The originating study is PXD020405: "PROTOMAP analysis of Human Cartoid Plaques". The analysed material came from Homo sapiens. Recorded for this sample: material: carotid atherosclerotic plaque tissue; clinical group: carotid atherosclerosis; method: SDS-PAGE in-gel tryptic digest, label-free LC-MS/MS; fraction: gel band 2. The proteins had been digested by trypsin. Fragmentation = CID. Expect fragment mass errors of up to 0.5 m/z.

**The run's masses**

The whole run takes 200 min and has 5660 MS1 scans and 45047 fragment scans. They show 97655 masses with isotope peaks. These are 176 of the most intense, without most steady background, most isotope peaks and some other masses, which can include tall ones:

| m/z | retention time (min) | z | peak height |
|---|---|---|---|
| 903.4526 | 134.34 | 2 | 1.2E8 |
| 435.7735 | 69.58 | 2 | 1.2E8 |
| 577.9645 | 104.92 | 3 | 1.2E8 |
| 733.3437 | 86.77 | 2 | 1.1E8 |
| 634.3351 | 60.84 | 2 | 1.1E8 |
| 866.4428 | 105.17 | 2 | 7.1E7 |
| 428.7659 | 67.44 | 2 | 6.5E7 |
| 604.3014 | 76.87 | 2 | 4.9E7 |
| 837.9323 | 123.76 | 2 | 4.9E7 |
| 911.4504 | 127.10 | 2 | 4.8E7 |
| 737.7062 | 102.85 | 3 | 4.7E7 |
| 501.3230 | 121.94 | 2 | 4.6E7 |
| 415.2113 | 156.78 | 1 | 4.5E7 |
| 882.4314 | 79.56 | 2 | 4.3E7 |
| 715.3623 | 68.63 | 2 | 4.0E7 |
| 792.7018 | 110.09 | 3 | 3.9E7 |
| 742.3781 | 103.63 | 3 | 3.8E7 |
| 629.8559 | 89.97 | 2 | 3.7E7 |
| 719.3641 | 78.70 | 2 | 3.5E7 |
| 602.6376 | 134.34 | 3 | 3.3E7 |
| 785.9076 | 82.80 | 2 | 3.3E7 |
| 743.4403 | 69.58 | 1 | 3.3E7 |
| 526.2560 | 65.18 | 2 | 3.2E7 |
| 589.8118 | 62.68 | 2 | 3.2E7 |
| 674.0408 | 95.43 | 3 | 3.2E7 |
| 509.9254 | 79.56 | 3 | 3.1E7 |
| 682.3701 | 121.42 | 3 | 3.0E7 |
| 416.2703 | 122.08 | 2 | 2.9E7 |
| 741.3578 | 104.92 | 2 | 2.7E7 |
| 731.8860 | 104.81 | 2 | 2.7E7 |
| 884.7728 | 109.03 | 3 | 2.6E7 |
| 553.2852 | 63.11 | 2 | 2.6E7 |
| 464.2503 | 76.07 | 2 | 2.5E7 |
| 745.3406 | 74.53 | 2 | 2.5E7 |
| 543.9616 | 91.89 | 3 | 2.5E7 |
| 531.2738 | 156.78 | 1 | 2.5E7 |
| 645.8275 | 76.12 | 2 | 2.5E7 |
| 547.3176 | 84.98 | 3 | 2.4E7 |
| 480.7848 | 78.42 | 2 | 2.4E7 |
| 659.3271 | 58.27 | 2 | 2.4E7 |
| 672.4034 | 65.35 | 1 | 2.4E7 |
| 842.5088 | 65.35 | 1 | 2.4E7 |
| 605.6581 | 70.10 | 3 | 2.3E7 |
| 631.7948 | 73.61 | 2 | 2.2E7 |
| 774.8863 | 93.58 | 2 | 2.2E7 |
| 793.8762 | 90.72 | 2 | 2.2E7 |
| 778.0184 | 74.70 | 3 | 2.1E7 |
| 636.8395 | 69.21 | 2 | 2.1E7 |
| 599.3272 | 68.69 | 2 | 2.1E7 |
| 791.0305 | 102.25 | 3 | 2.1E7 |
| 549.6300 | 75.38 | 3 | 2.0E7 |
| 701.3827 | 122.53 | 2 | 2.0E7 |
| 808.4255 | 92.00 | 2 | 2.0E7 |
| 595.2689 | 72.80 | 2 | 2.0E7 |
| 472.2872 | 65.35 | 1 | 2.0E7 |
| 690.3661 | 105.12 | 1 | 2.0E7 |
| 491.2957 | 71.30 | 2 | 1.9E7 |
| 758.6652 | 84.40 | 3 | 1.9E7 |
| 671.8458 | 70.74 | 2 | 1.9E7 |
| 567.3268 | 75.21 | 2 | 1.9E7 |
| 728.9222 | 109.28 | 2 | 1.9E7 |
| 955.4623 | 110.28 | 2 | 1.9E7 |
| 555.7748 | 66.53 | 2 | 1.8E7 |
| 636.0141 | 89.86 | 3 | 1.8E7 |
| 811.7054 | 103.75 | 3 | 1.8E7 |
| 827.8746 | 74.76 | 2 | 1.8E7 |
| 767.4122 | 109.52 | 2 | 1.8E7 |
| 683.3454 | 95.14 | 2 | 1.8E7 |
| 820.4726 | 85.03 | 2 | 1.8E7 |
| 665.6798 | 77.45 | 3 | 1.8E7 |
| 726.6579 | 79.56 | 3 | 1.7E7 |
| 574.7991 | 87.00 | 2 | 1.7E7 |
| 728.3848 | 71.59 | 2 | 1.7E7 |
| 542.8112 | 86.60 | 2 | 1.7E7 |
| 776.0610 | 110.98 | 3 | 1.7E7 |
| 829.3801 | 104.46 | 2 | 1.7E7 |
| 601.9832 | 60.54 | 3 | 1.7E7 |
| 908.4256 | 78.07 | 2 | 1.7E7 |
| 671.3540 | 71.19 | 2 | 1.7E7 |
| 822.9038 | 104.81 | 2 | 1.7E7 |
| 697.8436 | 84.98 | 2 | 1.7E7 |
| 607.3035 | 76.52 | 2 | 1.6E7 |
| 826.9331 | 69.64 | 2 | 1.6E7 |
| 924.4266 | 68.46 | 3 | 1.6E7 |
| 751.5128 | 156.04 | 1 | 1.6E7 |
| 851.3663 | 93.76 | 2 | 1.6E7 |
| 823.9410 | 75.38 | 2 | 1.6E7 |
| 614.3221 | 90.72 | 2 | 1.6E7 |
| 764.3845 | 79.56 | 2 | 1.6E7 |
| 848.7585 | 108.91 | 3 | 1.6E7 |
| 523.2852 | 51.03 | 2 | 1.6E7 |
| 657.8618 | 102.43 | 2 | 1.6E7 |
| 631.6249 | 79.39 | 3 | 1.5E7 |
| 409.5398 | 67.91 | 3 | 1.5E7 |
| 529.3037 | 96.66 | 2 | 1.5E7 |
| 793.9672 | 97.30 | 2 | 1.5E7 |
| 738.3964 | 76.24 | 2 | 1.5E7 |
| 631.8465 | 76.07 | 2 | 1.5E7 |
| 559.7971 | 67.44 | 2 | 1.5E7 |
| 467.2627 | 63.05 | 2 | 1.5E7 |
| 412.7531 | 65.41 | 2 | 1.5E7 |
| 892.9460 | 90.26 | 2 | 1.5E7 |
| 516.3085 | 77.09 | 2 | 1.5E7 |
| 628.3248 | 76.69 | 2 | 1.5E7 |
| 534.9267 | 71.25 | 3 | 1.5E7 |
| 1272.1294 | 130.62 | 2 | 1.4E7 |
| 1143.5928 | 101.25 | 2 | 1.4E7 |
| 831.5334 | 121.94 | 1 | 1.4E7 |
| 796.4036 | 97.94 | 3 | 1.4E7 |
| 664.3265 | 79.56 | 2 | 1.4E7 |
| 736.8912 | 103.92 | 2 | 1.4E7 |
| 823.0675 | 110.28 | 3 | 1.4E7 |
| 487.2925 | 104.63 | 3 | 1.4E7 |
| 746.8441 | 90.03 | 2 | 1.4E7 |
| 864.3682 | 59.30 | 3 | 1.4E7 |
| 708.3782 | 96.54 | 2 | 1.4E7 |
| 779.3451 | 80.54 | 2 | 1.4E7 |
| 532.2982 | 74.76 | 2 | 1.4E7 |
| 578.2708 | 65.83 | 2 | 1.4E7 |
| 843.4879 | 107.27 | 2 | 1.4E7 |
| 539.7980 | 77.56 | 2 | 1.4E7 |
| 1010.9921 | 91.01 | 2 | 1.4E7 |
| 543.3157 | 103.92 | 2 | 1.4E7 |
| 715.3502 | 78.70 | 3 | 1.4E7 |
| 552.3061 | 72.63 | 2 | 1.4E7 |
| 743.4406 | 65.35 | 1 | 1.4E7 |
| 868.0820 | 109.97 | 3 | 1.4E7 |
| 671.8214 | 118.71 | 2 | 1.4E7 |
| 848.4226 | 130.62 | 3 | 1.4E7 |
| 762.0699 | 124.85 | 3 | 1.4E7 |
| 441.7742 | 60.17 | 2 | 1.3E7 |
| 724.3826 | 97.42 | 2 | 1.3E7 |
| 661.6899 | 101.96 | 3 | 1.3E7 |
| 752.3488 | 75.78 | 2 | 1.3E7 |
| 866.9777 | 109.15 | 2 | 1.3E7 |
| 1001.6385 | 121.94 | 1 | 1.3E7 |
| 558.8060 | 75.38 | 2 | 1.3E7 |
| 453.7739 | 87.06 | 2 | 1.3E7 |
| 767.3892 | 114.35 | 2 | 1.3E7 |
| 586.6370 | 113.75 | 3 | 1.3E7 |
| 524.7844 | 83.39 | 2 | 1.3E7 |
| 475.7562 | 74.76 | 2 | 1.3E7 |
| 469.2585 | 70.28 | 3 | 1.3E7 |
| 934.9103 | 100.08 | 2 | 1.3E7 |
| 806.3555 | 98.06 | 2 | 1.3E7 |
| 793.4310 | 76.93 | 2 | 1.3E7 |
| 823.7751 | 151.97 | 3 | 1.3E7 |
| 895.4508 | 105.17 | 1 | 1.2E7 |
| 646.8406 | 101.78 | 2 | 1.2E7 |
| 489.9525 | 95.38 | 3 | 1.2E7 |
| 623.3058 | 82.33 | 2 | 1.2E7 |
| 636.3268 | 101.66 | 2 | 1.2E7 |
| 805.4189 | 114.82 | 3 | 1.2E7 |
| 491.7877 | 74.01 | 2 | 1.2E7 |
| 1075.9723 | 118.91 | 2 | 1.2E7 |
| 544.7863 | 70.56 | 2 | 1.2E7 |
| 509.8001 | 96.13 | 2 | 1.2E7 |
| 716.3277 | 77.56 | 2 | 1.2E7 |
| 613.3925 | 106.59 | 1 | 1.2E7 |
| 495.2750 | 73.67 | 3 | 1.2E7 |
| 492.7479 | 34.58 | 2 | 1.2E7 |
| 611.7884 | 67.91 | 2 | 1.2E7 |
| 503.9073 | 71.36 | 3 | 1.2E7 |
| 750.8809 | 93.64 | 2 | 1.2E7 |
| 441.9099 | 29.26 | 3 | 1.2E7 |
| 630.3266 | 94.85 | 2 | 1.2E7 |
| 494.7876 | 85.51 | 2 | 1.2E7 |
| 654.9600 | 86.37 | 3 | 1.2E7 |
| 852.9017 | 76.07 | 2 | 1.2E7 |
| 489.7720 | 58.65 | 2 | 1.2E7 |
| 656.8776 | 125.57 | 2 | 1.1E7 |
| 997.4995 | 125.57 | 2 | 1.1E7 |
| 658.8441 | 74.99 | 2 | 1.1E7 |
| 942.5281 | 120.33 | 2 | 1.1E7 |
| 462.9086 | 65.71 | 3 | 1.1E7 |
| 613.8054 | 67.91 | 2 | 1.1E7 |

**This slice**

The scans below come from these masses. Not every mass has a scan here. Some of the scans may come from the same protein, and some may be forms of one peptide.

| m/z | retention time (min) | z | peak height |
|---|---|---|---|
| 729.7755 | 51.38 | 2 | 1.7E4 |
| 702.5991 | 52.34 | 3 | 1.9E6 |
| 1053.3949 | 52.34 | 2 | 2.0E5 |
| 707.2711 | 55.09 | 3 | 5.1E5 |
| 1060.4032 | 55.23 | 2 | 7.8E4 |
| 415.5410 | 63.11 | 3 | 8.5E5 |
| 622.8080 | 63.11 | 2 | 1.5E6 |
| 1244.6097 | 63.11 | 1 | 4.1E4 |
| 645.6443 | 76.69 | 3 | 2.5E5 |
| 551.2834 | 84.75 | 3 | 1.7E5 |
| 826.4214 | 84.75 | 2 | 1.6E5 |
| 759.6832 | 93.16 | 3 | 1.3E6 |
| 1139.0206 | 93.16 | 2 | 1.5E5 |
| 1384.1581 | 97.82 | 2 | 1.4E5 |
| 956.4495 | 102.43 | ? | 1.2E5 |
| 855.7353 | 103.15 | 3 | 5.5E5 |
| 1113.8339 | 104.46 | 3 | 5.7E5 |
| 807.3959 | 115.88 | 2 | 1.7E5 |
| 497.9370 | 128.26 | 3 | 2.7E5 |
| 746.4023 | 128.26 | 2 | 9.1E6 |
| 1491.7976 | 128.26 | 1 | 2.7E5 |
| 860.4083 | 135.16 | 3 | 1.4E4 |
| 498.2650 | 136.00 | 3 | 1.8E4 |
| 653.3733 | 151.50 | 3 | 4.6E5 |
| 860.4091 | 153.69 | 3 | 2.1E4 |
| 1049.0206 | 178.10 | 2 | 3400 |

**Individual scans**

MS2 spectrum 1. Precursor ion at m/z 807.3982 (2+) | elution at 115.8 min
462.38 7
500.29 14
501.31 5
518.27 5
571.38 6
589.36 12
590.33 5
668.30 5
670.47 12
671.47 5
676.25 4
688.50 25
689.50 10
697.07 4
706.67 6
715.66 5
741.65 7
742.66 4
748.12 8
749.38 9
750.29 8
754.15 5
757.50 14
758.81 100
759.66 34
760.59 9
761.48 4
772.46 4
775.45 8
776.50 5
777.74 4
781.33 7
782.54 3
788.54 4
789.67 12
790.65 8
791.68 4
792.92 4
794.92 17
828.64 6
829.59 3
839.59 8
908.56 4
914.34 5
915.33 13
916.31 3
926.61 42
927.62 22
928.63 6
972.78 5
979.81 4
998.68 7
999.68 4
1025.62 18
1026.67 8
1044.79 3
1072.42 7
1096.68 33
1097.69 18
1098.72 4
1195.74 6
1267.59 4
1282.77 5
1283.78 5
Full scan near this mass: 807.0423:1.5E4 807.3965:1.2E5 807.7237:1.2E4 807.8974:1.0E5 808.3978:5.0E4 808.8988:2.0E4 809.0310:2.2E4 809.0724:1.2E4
What it could be:
  SPFSVAVSPS(+79.97)LDLSK [65%]
  SPFSVAVSPSLDLS(+79.97)K [15%]
  SPFSVAVS(+79.97)PSLDLSK [15%]
Fragment matches (first sequence): 462.38 -> y4, 500.29 -> b5-18, 501.31 -> b5-18 iso1, 518.27 -> b5, 571.38 -> b6-18, 589.36 -> b6, 590.33 -> b6 iso1, 670.47 -> b7-18, 671.47 -> b7-18 iso1, 688.50 -> b7, 689.50 -> b7 iso1, 741.65 -> y7-98, 742.66 -> y7-98 iso1, 757.50 -> b8-18, 758.81 -> precursor-98(2+), 775.45 -> b8, 776.50 -> b8 iso1, 828.64 -> y8-98, 829.59 -> y8-98 iso1, 839.59 -> y7, 908.56 -> y8-18, 926.61 -> y8, 998.68 -> y10-98, 999.68 -> y10-98 iso1, 1025.62 -> y9, 1026.67 -> y9 iso1, 1096.68 -> y10, 1195.74 -> y11, 1267.59 -> b12

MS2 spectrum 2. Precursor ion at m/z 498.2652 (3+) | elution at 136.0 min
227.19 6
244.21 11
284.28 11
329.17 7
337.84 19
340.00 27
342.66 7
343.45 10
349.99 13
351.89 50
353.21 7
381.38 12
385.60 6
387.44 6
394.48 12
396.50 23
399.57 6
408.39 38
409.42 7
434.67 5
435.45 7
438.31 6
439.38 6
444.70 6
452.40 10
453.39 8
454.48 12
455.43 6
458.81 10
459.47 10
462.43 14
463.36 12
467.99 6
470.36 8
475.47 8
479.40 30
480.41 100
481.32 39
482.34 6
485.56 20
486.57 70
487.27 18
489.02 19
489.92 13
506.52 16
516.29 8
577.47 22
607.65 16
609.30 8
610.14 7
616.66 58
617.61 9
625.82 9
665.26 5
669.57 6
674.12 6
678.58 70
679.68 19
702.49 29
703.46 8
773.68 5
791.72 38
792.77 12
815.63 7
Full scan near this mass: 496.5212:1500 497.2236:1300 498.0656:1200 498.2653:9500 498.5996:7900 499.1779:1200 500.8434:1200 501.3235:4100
What it could be:
  N(+0.98)QGNTWLTAFVLK [40%]
  NQ(+0.98)GNTWLTAFVLK [35%]
  NQGN(+0.98)TWLTAFVLK [20%]
Fragment matches (first sequence): 227.19 -> b2-17, 244.21 -> b2, 284.28 -> b3-17, 340.00 -> y6(2+), 351.89 -> b6(2+), 396.50 -> y7(2+), 408.39 -> b7(2+), 458.81 -> b8(2+), 485.56 -> b9-18(2+), 506.52 -> y4, 516.29 -> b5, 577.47 -> y5, 625.82 -> y11(2+), 674.12 -> b12(2+), 678.58 -> y6, 679.68 -> y6 iso1, 702.49 -> b6, 703.46 -> b6 iso1, 791.72 -> y7, 792.77 -> y7 iso1, 815.63 -> b7

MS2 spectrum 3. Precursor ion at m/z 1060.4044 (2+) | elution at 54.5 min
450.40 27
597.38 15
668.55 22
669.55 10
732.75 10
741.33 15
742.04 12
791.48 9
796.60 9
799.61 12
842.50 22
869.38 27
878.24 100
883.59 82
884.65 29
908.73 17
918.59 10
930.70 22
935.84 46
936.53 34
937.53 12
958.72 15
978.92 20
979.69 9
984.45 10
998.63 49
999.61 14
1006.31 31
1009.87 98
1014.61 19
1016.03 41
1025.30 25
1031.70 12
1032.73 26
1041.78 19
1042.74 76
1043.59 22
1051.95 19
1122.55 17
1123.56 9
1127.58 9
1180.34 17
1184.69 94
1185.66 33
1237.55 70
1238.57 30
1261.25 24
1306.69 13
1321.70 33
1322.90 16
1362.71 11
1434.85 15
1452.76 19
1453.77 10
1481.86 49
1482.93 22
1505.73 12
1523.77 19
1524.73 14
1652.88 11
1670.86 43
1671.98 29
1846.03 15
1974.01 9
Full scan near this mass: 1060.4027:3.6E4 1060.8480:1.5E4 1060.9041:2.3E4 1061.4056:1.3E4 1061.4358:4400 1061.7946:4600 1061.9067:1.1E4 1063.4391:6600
What it could be:
  YSDASDC(+57.02)HGEDSQAFC(+71.04)EK [75%]
Fragment matches: 450.40 -> y3, 597.38 -> y4, 668.55 -> y5, 669.55 -> y5 iso1, 796.60 -> y6, 842.50 -> y14(2+), 878.24 -> y15(2+), 883.59 -> y7, 884.65 -> y7 iso1, 918.59 -> b8-18, 935.84 -> y16(2+), 936.53 -> b8, 937.53 -> b8 iso1, 998.63 -> y8, 999.61 -> y8 iso1, 1122.55 -> b10, 1123.56 -> b10 iso1, 1127.58 -> y9, 1184.69 -> y10, 1185.66 -> y10 iso1, 1237.55 -> b11, 1238.57 -> b11 iso1, 1306.69 -> b12-18, 1321.70 -> y11, 1452.76 -> b13, 1453.77 -> b13 iso1, 1481.86 -> y12, 1482.93 -> y12 iso1, 1505.73 -> b14-18, 1523.77 -> b14, 1524.73 -> b14 iso1, 1670.86 -> b15, 1671.98 -> b15 iso1, 1974.01 -> b17

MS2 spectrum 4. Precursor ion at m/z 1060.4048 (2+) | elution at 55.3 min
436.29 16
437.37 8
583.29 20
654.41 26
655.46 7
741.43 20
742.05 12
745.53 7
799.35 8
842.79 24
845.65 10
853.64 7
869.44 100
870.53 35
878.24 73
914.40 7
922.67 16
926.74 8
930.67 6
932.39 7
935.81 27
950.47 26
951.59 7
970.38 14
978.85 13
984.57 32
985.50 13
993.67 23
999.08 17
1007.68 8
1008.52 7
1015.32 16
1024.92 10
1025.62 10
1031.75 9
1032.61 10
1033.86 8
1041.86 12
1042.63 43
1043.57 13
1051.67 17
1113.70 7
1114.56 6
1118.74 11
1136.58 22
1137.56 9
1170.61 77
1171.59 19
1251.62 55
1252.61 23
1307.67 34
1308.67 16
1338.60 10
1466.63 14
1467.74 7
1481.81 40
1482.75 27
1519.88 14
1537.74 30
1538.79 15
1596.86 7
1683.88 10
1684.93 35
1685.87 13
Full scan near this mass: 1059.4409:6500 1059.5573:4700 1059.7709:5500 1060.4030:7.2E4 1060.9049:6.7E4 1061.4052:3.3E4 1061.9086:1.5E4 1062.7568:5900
What it could be: none found

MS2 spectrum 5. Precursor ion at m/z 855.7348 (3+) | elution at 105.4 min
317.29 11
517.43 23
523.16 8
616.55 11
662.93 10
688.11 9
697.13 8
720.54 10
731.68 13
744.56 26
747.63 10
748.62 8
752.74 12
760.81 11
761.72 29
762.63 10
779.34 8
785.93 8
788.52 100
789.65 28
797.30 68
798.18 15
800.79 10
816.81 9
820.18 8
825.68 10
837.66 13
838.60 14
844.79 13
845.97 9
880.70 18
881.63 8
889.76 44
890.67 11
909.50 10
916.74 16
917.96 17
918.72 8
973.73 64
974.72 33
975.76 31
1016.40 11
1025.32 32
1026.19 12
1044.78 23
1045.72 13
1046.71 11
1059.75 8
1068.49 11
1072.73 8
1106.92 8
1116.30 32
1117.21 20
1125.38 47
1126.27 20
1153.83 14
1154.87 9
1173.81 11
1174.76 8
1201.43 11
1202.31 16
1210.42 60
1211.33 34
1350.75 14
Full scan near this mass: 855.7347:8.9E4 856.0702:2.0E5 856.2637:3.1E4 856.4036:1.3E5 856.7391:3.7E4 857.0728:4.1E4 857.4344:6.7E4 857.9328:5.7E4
What it could be:
  AHEPTYFTVDC(+57.02)AEAGQGDVSIGIK [99%]
Fragment matches: 317.29 -> y3, 517.43 -> y5, 523.16 -> y11(2+), 616.55 -> y6, 688.11 -> b12-18(2+), 697.13 -> b12(2+), 731.68 -> y7, 760.81 -> y15(2+), 761.72 -> b13(2+), 788.52 -> y8, 789.65 -> y8 iso1, 797.30 -> b14(2+), 825.68 -> b15(2+), 880.70 -> b16-18(2+), 889.76 -> b16(2+), 916.74 -> y9, 917.96 -> b17(2+), 973.73 -> y10, 974.72 -> y10 iso1, 1025.32 -> b19(2+), 1044.78 -> y11, 1045.72 -> y11 iso1, 1059.75 -> b20-18(2+), 1068.49 -> b20(2+), 1116.30 -> b21-18(2+), 1125.38 -> b21(2+), 1153.83 -> b22(2+), 1173.81 -> y12, 1174.76 -> y12 iso1, 1201.43 -> b23-18(2+), 1210.42 -> b23(2+)

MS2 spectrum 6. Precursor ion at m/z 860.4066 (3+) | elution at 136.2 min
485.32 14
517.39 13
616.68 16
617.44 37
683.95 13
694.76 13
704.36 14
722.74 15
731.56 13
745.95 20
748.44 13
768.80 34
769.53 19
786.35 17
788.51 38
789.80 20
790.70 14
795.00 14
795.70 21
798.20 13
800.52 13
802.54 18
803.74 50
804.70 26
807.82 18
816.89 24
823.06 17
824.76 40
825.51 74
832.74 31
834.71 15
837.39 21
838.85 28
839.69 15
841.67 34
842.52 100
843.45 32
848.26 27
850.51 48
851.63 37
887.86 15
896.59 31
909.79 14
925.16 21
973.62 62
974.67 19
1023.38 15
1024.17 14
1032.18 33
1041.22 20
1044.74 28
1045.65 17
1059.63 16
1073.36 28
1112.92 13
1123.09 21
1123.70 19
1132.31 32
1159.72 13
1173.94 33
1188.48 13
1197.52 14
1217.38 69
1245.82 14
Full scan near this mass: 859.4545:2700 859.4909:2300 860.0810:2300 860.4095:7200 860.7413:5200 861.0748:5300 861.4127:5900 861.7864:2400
What it could be: none found

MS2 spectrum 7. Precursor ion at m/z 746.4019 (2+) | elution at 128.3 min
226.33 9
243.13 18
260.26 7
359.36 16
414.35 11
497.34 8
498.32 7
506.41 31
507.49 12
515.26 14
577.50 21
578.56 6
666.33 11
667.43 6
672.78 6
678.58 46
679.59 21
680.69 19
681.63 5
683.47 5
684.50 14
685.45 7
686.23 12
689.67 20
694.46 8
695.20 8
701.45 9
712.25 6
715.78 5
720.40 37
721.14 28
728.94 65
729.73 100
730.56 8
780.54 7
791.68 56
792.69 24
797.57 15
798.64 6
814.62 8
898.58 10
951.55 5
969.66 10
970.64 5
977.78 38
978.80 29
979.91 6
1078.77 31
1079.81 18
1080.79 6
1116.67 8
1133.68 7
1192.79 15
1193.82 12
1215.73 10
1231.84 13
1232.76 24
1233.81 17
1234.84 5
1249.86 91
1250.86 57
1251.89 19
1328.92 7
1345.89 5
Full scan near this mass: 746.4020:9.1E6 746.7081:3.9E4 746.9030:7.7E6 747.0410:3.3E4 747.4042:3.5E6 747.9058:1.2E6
What it could be:
  NQGNTWLTAFVLK [99%]
Fragment matches: 226.33 -> b2-17, 243.13 -> b2, 260.26 -> y2, 359.36 -> y3, 414.35 -> b4, 497.34 -> b5-18, 506.41 -> y4, 507.49 -> y4 iso1, 515.26 -> b5, 577.50 -> y5, 578.56 -> y5 iso1, 678.58 -> y6, 679.59 -> y6 iso1, 683.47 -> b6-18, 689.67 -> y12(2+), 701.45 -> b6, 791.68 -> y7, 792.69 -> y7 iso1, 797.57 -> b7-17, 798.64 -> b7-17 iso1, 814.62 -> b7, 898.58 -> b8-17, 969.66 -> b9-17, 970.64 -> b9-17 iso1, 977.78 -> y8, 978.80 -> y8 iso1, 1078.77 -> y9, 1079.81 -> y9 iso1, 1116.67 -> b10-17, 1133.68 -> b10, 1192.79 -> y10, 1193.82 -> y10 iso1, 1215.73 -> b11-17, 1231.84 -> y11-18, 1232.76 -> b11, 1233.81 -> b11 iso1, 1249.86 -> y11, 1250.86 -> y11 iso1, 1328.92 -> b12-17, 1345.89 -> b12

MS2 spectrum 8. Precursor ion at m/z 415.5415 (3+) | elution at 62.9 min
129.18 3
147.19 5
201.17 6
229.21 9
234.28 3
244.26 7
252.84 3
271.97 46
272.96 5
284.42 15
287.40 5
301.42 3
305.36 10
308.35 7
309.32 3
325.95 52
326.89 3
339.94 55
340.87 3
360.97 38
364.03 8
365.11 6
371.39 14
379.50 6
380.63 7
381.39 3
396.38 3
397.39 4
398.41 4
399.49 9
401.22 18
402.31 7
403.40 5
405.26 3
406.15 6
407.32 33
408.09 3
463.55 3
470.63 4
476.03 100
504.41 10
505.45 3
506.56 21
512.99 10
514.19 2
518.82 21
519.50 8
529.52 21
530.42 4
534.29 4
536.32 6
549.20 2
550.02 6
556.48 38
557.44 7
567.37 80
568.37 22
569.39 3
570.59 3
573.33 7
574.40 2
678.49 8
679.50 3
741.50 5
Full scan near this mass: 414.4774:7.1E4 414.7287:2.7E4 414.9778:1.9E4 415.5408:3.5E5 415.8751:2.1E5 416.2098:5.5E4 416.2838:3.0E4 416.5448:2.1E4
What it could be:
  AHVVPC(+71.04)FDASK [90%]
Fragment matches: 129.18 -> y1-18, 147.19 -> y1, 234.28 -> y2, 252.84 -> b5(2+), 284.42 -> y5(2+), 305.36 -> y3, 308.35 -> b3, 339.94 -> b6(2+), 371.39 -> y6(2+), 407.32 -> b4, 504.41 -> b5, 505.45 -> b5 iso1, 506.56 -> b9(2+), 518.82 -> y9(2+), 567.37 -> y5, 568.37 -> y5 iso1, 678.49 -> b6, 679.50 -> b6 iso1, 741.50 -> y6

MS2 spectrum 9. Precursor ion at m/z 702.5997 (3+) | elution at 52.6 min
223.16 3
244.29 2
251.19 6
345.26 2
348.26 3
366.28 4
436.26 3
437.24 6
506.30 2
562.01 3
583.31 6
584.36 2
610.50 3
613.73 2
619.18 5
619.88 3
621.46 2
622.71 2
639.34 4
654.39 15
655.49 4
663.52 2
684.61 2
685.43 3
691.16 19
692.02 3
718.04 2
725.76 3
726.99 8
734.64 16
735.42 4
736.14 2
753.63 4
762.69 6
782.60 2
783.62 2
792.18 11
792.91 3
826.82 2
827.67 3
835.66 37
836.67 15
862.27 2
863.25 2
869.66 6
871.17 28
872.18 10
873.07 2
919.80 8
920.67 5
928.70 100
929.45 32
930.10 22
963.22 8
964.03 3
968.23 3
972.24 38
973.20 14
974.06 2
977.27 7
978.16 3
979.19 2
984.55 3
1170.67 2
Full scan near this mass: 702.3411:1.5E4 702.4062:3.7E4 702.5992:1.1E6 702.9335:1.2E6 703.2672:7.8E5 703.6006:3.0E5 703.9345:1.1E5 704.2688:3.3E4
What it could be:
  YSDASDC(+57.02)HGEDSQAFC(+57.02)EK [99%]
Fragment matches: 223.16 -> a2, 251.19 -> b2, 348.26 -> b3-18, 366.28 -> b3, 436.26 -> y3, 437.24 -> b4, 562.01 -> b10(2+), 583.31 -> y4, 584.36 -> y4 iso1, 639.34 -> b6, 654.39 -> y5, 655.49 -> y5 iso1, 726.99 -> b13(2+), 734.64 -> y12(2+), 792.18 -> y13(2+), 835.66 -> y14(2+), 871.17 -> y15(2+), 919.80 -> y16-18(2+) or y16-17(2+), 928.70 -> y16(2+), 963.22 -> y17-18(2+), 972.24 -> y17(2+), 984.55 -> y8

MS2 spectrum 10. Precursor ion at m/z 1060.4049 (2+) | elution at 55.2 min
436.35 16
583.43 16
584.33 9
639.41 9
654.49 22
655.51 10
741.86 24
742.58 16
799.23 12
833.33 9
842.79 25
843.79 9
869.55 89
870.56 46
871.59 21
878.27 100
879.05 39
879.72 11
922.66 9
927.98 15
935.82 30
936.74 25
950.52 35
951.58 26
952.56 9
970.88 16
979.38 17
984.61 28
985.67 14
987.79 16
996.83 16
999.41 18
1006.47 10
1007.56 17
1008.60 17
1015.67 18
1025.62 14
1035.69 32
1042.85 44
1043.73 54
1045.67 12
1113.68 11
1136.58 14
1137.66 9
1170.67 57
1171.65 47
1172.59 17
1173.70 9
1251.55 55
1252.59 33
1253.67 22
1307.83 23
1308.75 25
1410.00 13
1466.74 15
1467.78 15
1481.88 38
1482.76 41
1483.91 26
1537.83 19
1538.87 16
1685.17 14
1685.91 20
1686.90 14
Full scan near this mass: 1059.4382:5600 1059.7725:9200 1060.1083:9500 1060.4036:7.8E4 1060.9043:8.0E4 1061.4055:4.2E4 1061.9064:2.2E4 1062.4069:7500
Compared with scan 9, the neutral mass is about 14.02 Da heavier. The peaks in common include scan 9's b6, y3, y4, y5 and y8. Moved by the same mass, divided by the ion's charge: that scan's y13(2+) to 799.23, y15(2+) to 878.27, y16(2+) to 935.82.
What it could be:
  YSDASDC(+71.04)HGEDSQAFC(+57.02)EK [75%]
Fragment matches: 436.35 -> y3, 583.43 -> y4, 639.41 -> b6, 654.49 -> y5, 655.51 -> y5 iso1, 799.23 -> y13(2+), 869.55 -> y7, 870.56 -> y7 iso1, 878.27 -> y15(2+), 935.82 -> y16(2+), 950.52 -> b8, 951.58 -> b8 iso1, 984.61 -> y8, 985.67 -> y8 iso1, 1007.56 -> b9, 1113.68 -> y9, 1136.58 -> b10, 1137.66 -> b10 iso1, 1170.67 -> y10, 1171.65 -> y10 iso1, 1251.55 -> b11, 1252.59 -> b11 iso1, 1307.83 -> y11, 1466.74 -> b13, 1467.78 -> b13 iso1, 1481.88 -> y12, 1482.76 -> y12 iso1, 1537.83 -> b14, 1538.87 -> b14 iso1

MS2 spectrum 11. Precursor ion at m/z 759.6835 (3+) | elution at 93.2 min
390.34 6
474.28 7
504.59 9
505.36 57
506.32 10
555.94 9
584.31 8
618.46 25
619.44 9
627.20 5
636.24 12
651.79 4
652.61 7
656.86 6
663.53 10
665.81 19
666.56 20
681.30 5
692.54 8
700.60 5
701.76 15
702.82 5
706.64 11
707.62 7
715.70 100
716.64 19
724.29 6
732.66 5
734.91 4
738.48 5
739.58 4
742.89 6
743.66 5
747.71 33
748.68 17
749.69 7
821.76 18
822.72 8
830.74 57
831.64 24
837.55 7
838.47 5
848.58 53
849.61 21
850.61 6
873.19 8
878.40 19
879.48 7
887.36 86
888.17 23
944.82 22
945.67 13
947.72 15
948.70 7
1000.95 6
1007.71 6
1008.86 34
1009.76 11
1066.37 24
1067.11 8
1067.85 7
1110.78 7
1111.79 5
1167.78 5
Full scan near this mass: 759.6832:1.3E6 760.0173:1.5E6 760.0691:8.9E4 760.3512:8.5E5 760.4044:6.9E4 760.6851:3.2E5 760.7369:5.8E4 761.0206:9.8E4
What it could be:
  VHSPSGALEEC(+57.02)YVTEIDQDK [99%]
Fragment matches: 390.34 -> y3, 504.59 -> b10(2+), 505.36 -> y4, 506.32 -> y4 iso1, 555.94 -> y9(2+), 584.31 -> b11(2+), 618.46 -> y5, 619.44 -> y5 iso1, 636.24 -> y10(2+) or b7, 665.81 -> b12(2+), 700.60 -> y11(2+), 706.64 -> b13-18(2+), 715.70 -> b13(2+), 747.71 -> y6, 748.68 -> y6 iso1, 821.76 -> y13(2+) or b15-18(2+), 830.74 -> b15(2+), 848.58 -> y7, 849.61 -> y7 iso1, 878.40 -> b9 or b16-18(2+), 887.36 -> b16(2+), 944.82 -> b17(2+), 947.72 -> y8, 948.70 -> y8 iso1, 1007.71 -> b10, 1008.86 -> b18(2+), 1066.37 -> b19(2+), 1110.78 -> y9, 1111.79 -> y9 iso1, 1167.78 -> b11

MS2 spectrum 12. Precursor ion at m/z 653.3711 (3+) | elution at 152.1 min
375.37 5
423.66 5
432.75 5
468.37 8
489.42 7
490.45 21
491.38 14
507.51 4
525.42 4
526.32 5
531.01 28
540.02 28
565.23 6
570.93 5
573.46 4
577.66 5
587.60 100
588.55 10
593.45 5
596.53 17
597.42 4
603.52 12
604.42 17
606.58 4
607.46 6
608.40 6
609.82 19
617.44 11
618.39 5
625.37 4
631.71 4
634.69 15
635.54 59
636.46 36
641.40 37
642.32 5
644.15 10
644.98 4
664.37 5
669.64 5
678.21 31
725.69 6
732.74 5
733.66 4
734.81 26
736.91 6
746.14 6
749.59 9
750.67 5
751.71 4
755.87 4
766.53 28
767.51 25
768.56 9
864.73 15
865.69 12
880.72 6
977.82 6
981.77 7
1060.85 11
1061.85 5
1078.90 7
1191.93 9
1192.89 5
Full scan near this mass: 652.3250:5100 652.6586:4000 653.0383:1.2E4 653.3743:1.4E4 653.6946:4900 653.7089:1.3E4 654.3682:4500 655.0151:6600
What it could be:
  LPSGLPVSLLTLYLDNN(+0.98)K [25%]
  LPSGLPVSLLTLYLDN(+0.98)NK [25%]
  LPSGLPVSLLTLYLDNNK at M+1 [5%]
Fragment matches (first sequence): 468.37 -> b5, 489.42 -> b10(2+), 491.38 -> y4, 531.01 -> b11-18(2+), 540.02 -> b11(2+), 587.60 -> b12-18(2+), 596.53 -> b12(2+), 604.42 -> y5, 678.21 -> b13(2+), 734.81 -> b14(2+), 746.14 -> y13(2+), 767.51 -> y6, 768.56 -> y6 iso1, 864.73 -> b9, 880.72 -> y7, 977.82 -> b10, 981.77 -> y8, 1060.85 -> b11-18, 1061.85 -> b11-18 iso1, 1078.90 -> b11, 1191.93 -> b12, 1192.89 -> b12 iso1

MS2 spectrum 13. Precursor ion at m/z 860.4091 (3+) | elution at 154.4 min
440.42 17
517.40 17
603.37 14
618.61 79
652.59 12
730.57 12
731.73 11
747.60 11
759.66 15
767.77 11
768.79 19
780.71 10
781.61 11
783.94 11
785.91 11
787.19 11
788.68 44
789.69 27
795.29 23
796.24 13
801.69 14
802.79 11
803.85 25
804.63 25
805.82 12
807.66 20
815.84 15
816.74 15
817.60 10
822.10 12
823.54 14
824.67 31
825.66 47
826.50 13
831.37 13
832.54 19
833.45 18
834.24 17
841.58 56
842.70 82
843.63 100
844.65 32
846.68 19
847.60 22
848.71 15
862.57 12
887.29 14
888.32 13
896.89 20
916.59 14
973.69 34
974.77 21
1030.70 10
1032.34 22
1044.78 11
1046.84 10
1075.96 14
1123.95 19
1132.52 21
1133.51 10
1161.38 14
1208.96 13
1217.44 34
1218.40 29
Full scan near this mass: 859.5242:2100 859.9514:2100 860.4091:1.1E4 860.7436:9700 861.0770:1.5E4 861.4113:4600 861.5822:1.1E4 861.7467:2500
What it could be: unassigned

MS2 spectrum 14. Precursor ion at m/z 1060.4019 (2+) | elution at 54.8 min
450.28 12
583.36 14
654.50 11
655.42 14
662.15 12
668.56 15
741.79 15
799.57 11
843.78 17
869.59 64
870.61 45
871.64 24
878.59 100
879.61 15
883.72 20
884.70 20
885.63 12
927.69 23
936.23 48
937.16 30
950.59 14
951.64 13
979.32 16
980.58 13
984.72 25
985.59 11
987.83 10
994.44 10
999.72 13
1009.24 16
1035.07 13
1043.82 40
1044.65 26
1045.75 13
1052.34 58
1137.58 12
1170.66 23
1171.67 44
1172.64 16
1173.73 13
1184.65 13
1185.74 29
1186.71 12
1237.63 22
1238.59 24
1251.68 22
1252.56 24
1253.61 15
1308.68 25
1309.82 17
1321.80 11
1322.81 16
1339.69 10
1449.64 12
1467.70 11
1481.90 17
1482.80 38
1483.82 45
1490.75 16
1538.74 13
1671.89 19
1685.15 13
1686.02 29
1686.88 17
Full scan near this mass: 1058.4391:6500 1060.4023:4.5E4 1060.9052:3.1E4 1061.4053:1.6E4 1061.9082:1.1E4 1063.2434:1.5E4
Relative to scan 9, the neutral mass is about 14.01 Da heavier. Shared peaks include scan 9's y4, y5 and y8. Shifted by that mass, divided by the ion's charge: that scan's y12(2+) to 741.79, y17(2+) to 979.32.
What it could be:
  YSDASDC(+57.02)HGE(+14.02)DSQAFC(+57.02)EK [55%]
  YSD(+14.02)ASDC(+57.02)HGEDSQAFC(+57.02)EK [20%]
  YSDASDC(+57.02)HGED(+14.02)SQAFC(+57.02)EK [10%]
Fragment matches (first sequence): 583.36 -> y4, 654.50 -> y5, 741.79 -> y12(2+), 799.57 -> b7, 869.59 -> y7, 870.61 -> y7 iso1, 979.32 -> y17(2+), 984.72 -> y8, 985.59 -> y8 iso1, 1184.65 -> y10, 1251.68 -> b11, 1321.80 -> y11, 1449.64 -> b13-17, 1481.90 -> y12

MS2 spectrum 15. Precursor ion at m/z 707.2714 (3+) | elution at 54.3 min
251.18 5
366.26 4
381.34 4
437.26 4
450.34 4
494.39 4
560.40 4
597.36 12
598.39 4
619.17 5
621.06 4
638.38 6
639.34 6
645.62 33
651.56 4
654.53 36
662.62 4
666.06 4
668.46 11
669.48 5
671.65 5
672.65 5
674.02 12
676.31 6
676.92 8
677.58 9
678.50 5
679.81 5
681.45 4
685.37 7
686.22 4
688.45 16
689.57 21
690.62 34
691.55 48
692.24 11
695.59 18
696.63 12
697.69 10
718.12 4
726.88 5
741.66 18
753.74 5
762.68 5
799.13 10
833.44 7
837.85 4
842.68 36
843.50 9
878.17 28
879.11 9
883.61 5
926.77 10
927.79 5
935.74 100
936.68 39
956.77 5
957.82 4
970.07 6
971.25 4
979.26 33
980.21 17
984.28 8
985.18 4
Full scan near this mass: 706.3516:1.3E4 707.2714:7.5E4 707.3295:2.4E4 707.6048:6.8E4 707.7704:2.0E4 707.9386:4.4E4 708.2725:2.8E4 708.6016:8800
Against scan 9, this peptide measures about 14.02 Da heavier. The peaks in common include scan 9's b2, b3, b4, b6 and b13(2+). Moved by the same mass, divided by the ion's charge: that scan's y3 to 450.34, y4 to 597.36, y5 to 668.46, y12(2+) to 741.66, y13(2+) to 799.13.
What it could be:
  YSDASDC(+57.02)HGEDSQAFC(+71.04)EK [75%]
Fragment matches: 251.18 -> b2, 366.26 -> b3, 437.26 -> b4, 450.34 -> y3, 597.36 -> y4, 598.39 -> y4 iso1, 639.34 -> b6, 668.46 -> y5, 669.48 -> y5 iso1, 726.88 -> b13(2+), 741.66 -> y12(2+), 799.13 -> y13(2+), 842.68 -> y14(2+), 878.17 -> y15(2+), 883.61 -> y7, 935.74 -> y16(2+), 979.26 -> y17(2+)

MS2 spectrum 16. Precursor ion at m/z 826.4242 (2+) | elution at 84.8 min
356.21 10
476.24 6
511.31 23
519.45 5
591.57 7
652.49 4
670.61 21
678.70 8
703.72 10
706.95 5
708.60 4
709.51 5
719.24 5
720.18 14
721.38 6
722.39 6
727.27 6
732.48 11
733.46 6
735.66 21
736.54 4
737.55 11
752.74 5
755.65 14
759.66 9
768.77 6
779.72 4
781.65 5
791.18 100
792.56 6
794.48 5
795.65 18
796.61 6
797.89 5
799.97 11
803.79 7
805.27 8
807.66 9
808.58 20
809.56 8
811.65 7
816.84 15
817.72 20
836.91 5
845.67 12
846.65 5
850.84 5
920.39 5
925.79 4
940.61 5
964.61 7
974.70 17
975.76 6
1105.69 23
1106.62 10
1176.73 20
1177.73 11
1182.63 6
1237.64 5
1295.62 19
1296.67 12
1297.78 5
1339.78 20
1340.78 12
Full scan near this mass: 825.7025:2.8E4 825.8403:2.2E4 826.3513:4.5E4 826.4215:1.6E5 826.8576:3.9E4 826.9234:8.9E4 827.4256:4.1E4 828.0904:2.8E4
What it could be:
  AAAVYAMEINVEKDK [99%]
Fragment matches: 476.24 -> b5, 670.61 -> y11(2+), 720.18 -> y12(2+), 732.48 -> y6, 733.46 -> y6 iso1, 755.65 -> y13(2+), 791.18 -> y14(2+), 817.72 -> precursor-18(2+), 845.67 -> y7, 846.65 -> y7 iso1, 974.70 -> y8, 975.76 -> y8 iso1, 1105.69 -> y9, 1106.62 -> y9 iso1, 1176.73 -> y10, 1177.73 -> y10 iso1, 1339.78 -> y11, 1340.78 -> y11 iso1

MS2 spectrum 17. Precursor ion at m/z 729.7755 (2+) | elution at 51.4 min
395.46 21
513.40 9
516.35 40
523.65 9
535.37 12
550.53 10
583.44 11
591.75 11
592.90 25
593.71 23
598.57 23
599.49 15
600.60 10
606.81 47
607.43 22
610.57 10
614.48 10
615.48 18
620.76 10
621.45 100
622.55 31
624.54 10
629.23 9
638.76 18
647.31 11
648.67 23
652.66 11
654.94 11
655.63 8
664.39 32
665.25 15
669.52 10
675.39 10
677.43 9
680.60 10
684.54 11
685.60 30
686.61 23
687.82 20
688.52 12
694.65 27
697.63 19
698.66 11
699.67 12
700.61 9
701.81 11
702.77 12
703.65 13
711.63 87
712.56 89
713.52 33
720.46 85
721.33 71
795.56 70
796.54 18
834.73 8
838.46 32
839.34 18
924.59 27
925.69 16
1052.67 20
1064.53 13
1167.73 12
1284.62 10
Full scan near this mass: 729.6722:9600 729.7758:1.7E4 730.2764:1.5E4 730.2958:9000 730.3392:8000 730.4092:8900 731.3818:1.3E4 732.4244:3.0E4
What it could be:
  MDC(+57.02)QEC(+71.04)PEGYR [90%]
Fragment matches: 395.46 -> y3, 535.37 -> b4, 606.81 -> y9(2+), 621.45 -> y5, 622.55 -> y5 iso1, 664.39 -> b5, 665.25 -> b5 iso1, 720.46 -> precursor-18(2+), 795.56 -> y6, 796.54 -> y6 iso1, 838.46 -> b6, 839.34 -> b6 iso1, 924.59 -> y7, 925.69 -> y7 iso1, 1052.67 -> y8, 1064.53 -> b8, 1284.62 -> b10

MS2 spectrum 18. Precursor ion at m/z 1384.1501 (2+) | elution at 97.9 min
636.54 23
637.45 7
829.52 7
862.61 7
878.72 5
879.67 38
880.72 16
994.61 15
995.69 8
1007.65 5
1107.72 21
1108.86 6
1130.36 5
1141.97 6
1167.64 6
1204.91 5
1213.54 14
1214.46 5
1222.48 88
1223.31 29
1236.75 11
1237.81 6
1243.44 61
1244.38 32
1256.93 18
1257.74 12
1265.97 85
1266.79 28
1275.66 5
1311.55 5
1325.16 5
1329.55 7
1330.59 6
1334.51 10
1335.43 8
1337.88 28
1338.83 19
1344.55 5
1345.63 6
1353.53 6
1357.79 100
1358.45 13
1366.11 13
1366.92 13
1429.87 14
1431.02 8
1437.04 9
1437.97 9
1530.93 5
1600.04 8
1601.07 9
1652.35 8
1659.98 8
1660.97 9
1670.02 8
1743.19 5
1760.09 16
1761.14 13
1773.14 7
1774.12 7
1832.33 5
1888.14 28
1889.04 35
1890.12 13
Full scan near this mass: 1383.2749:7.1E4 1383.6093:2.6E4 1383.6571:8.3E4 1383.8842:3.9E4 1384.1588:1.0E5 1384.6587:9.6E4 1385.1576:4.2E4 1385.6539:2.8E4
What it could be:
  VHSPSGALEEC(+57.02)YVTEIDQ(+0.98)DKYAVR [40%]
  VHSPSGALEEC(+57.02)YVTEIDQDKYAVR at M+1 [20%]
Fragment matches (first sequence): 636.54 -> b7 or y5, 862.61 -> y7-18, 878.72 -> b9, 995.69 -> y8, 1007.65 -> b10, 1167.64 -> b11, 1237.81 -> y10, 1338.83 -> y11, 1429.87 -> b13, 1431.02 -> b13 iso1, 1437.97 -> y12, 1530.93 -> b14, 1601.07 -> y13, 1659.98 -> b15, 1660.97 -> b15 iso1, 1773.14 -> b16, 1774.12 -> b16 iso1, 1888.14 -> b17, 1889.04 -> b17 iso1, 1890.12 -> y15

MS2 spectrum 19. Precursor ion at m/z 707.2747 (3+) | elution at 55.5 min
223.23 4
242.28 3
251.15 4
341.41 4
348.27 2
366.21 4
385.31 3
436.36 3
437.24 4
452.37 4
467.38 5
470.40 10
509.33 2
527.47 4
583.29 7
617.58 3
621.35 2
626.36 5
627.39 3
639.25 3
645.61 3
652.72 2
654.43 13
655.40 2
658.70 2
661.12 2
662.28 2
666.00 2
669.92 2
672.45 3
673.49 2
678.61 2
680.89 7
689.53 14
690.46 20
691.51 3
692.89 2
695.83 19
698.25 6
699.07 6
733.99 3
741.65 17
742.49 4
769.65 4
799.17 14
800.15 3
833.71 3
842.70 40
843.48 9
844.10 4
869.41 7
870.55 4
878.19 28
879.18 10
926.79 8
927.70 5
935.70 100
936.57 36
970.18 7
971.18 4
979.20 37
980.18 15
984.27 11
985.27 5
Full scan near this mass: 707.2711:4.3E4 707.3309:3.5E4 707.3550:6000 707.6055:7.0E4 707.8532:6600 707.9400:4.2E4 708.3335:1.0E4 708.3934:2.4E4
What it could be: no confident match

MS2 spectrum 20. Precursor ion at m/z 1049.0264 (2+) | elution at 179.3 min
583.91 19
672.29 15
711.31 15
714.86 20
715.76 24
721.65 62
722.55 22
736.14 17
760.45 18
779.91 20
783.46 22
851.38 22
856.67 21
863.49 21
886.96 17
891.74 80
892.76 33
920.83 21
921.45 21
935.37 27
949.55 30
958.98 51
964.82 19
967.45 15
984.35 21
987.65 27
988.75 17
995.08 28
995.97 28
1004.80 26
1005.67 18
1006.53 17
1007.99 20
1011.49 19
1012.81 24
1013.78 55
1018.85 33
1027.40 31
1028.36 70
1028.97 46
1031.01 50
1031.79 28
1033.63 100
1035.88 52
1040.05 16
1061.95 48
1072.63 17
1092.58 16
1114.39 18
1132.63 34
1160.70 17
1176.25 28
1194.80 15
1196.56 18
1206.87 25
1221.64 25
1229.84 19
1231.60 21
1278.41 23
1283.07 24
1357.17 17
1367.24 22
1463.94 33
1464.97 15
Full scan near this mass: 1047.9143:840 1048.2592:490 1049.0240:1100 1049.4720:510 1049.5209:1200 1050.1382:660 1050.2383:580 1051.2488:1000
What it could be:
  AGAFC(+71.04)LSEDAGLGISSTASLR [30%]
Fragment matches: 721.65 -> y7, 722.55 -> y7 iso1, 891.74 -> y9, 892.76 -> y9 iso1, 1004.80 -> y10, 1005.67 -> y10 iso1, 1013.78 -> y20(2+), 1061.95 -> y11, 1206.87 -> b12, 1229.84 -> y13-18, 1463.94 -> y15, 1464.97 -> y15 iso1

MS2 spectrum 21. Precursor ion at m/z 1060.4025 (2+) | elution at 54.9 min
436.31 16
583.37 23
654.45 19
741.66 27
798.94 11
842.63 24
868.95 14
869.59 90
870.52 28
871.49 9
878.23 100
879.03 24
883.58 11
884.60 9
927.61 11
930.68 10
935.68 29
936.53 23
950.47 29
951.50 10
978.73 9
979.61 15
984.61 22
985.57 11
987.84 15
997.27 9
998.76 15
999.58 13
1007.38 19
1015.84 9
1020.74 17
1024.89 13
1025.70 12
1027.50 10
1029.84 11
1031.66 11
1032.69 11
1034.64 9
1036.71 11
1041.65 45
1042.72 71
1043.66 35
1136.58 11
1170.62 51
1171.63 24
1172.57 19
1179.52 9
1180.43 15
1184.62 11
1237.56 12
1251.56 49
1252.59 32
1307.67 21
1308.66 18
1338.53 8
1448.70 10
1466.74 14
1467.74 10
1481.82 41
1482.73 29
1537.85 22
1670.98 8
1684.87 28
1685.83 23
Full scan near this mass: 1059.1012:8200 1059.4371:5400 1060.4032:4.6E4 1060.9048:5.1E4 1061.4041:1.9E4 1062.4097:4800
Relative to scan 9, the neutral mass is about 14.01 Da heavier. The peaks in common include that scan's y3, y4, y5 and y8. Shifted by that mass, divided by the ion's charge: scan 9's y12(2+) to 741.66, y13(2+) to 798.94, y14(2+) to 842.63, y15(2+) to 878.23, y16(2+) to 935.68.
What it could be:
  YSDASDC(+71.04)HGEDSQAFC(+57.02)EK [90%]
Fragment matches: 436.31 -> y3, 583.37 -> y4, 654.45 -> y5, 741.66 -> y12(2+), 798.94 -> y13(2+), 842.63 -> y14(2+), 869.59 -> y7, 870.52 -> y7 iso1, 878.23 -> y15(2+), 935.68 -> y16(2+), 950.47 -> b8, 951.50 -> b8 iso1, 984.61 -> y8, 985.57 -> y8 iso1, 1007.38 -> b9, 1136.58 -> b10, 1170.62 -> y10, 1171.63 -> y10 iso1, 1251.56 -> b11, 1252.59 -> b11 iso1, 1307.67 -> y11, 1308.66 -> y11 iso1, 1338.53 -> b12, 1448.70 -> b13-18, 1466.74 -> b13, 1467.74 -> b13 iso1, 1481.82 -> y12, 1482.73 -> y12 iso1, 1684.87 -> b15, 1685.83 -> b15 iso1

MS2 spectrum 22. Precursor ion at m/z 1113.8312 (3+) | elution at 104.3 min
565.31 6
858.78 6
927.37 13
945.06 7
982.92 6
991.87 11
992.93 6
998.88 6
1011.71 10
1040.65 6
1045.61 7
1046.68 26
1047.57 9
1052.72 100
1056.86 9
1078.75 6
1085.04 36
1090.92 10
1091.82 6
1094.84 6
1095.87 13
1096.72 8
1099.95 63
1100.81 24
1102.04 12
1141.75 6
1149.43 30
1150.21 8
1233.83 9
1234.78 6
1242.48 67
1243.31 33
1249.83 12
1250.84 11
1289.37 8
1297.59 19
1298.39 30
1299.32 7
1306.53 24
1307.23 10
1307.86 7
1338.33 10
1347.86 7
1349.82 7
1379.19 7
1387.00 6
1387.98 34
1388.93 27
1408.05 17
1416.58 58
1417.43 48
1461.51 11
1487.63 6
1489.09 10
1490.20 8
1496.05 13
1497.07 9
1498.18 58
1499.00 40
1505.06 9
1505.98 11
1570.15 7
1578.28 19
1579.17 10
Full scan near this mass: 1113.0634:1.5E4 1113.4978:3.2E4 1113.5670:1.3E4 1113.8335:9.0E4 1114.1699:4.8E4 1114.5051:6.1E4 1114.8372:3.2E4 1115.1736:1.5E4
What it could be: no peptide assigned

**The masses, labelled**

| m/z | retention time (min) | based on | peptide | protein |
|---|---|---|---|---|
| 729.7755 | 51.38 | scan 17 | MDC(+57.02)QEC(+71.04)PEGYR | FLNA |
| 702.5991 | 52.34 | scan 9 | YSDASDC(+57.02)HGEDSQAFC(+57.02)EK | A2M |
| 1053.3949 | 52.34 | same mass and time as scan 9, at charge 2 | YSDASDC(+57.02)HGEDSQAFC(+57.02)EK | A2M |
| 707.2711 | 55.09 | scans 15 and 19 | YSDASDC(+57.02)HGEDSQAFC(+71.04)EK (uncertain) | A2M, if the peptide is right |
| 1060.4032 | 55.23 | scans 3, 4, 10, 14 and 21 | YSDASDC(+71.04)HGEDSQAFC(+57.02)EK | A2M |
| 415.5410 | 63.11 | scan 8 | AHVVPC(+71.04)FDASK | FLNA |
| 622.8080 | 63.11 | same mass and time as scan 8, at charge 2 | AHVVPC(+71.04)FDASK | FLNA |
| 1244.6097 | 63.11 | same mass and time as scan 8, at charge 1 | AHVVPC(+71.04)FDASK | FLNA |
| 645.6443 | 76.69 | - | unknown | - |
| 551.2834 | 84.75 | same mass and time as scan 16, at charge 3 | AAAVYAMEINVEKDK | PALM2AKAP2 |
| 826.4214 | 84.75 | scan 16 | AAAVYAMEINVEKDK | PALM2AKAP2 |
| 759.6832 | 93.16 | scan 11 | VHSPSGALEEC(+57.02)YVTEIDQDK | FLNA |
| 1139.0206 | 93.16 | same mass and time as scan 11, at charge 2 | VHSPSGALEEC(+57.02)YVTEIDQDK | FLNA |
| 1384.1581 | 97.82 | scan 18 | VHSPSGALEEC(+57.02)YVTEIDQ(+0.98)DKYAVR (only a guess) | FLNA, if the peptide is right |
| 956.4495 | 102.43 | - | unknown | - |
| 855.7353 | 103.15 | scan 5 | AHEPTYFTVDC(+57.02)AEAGQGDVSIGIK | FLNA |
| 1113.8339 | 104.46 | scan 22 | unknown | - |
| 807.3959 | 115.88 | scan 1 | SPFSVAVSPS(+79.97)LDLSK (site uncertain) | FLNA |
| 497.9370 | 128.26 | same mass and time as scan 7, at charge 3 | NQGNTWLTAFVLK | A2M (or a close relative) |
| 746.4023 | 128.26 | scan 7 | NQGNTWLTAFVLK | A2M (or a close relative) |
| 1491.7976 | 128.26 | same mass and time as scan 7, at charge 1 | NQGNTWLTAFVLK | A2M (or a close relative) |
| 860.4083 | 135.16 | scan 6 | unknown | - |
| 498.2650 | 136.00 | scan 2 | N(+0.98)QGNTWLTAFVLK (site uncertain) | A2M (or a close relative) |
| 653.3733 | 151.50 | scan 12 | LPSGLPVSLLTLYLDNN(+0.98)K (only a guess) | LUM, if the peptide is right |
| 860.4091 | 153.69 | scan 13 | unknown | - |
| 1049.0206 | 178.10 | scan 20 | AGAFC(+71.04)LSEDAGLGISSTASLR (only a guess) | A2M (or a close relative), if the peptide is right |

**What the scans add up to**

- Scans 1, 5, 8, 11 and 17: 5 peptides of Filamin-A (FLNA, P21333). These scans cover residues 786-809, 959-973, 1152-1162, 2368-2387 and 2474-2484 of its 2647 residues. Scan 18 may belong here too.
- Scans 2, 7, 9, 14 and 21: 2 peptides of Alpha-2-macroglobulin (A2M, P01023). These scans cover residues 272-289 and 1035-1047 of its 1474 residues. 1 of the peptides could also come from a close relative. Scans 3, 10, 15 and 20 may belong here too.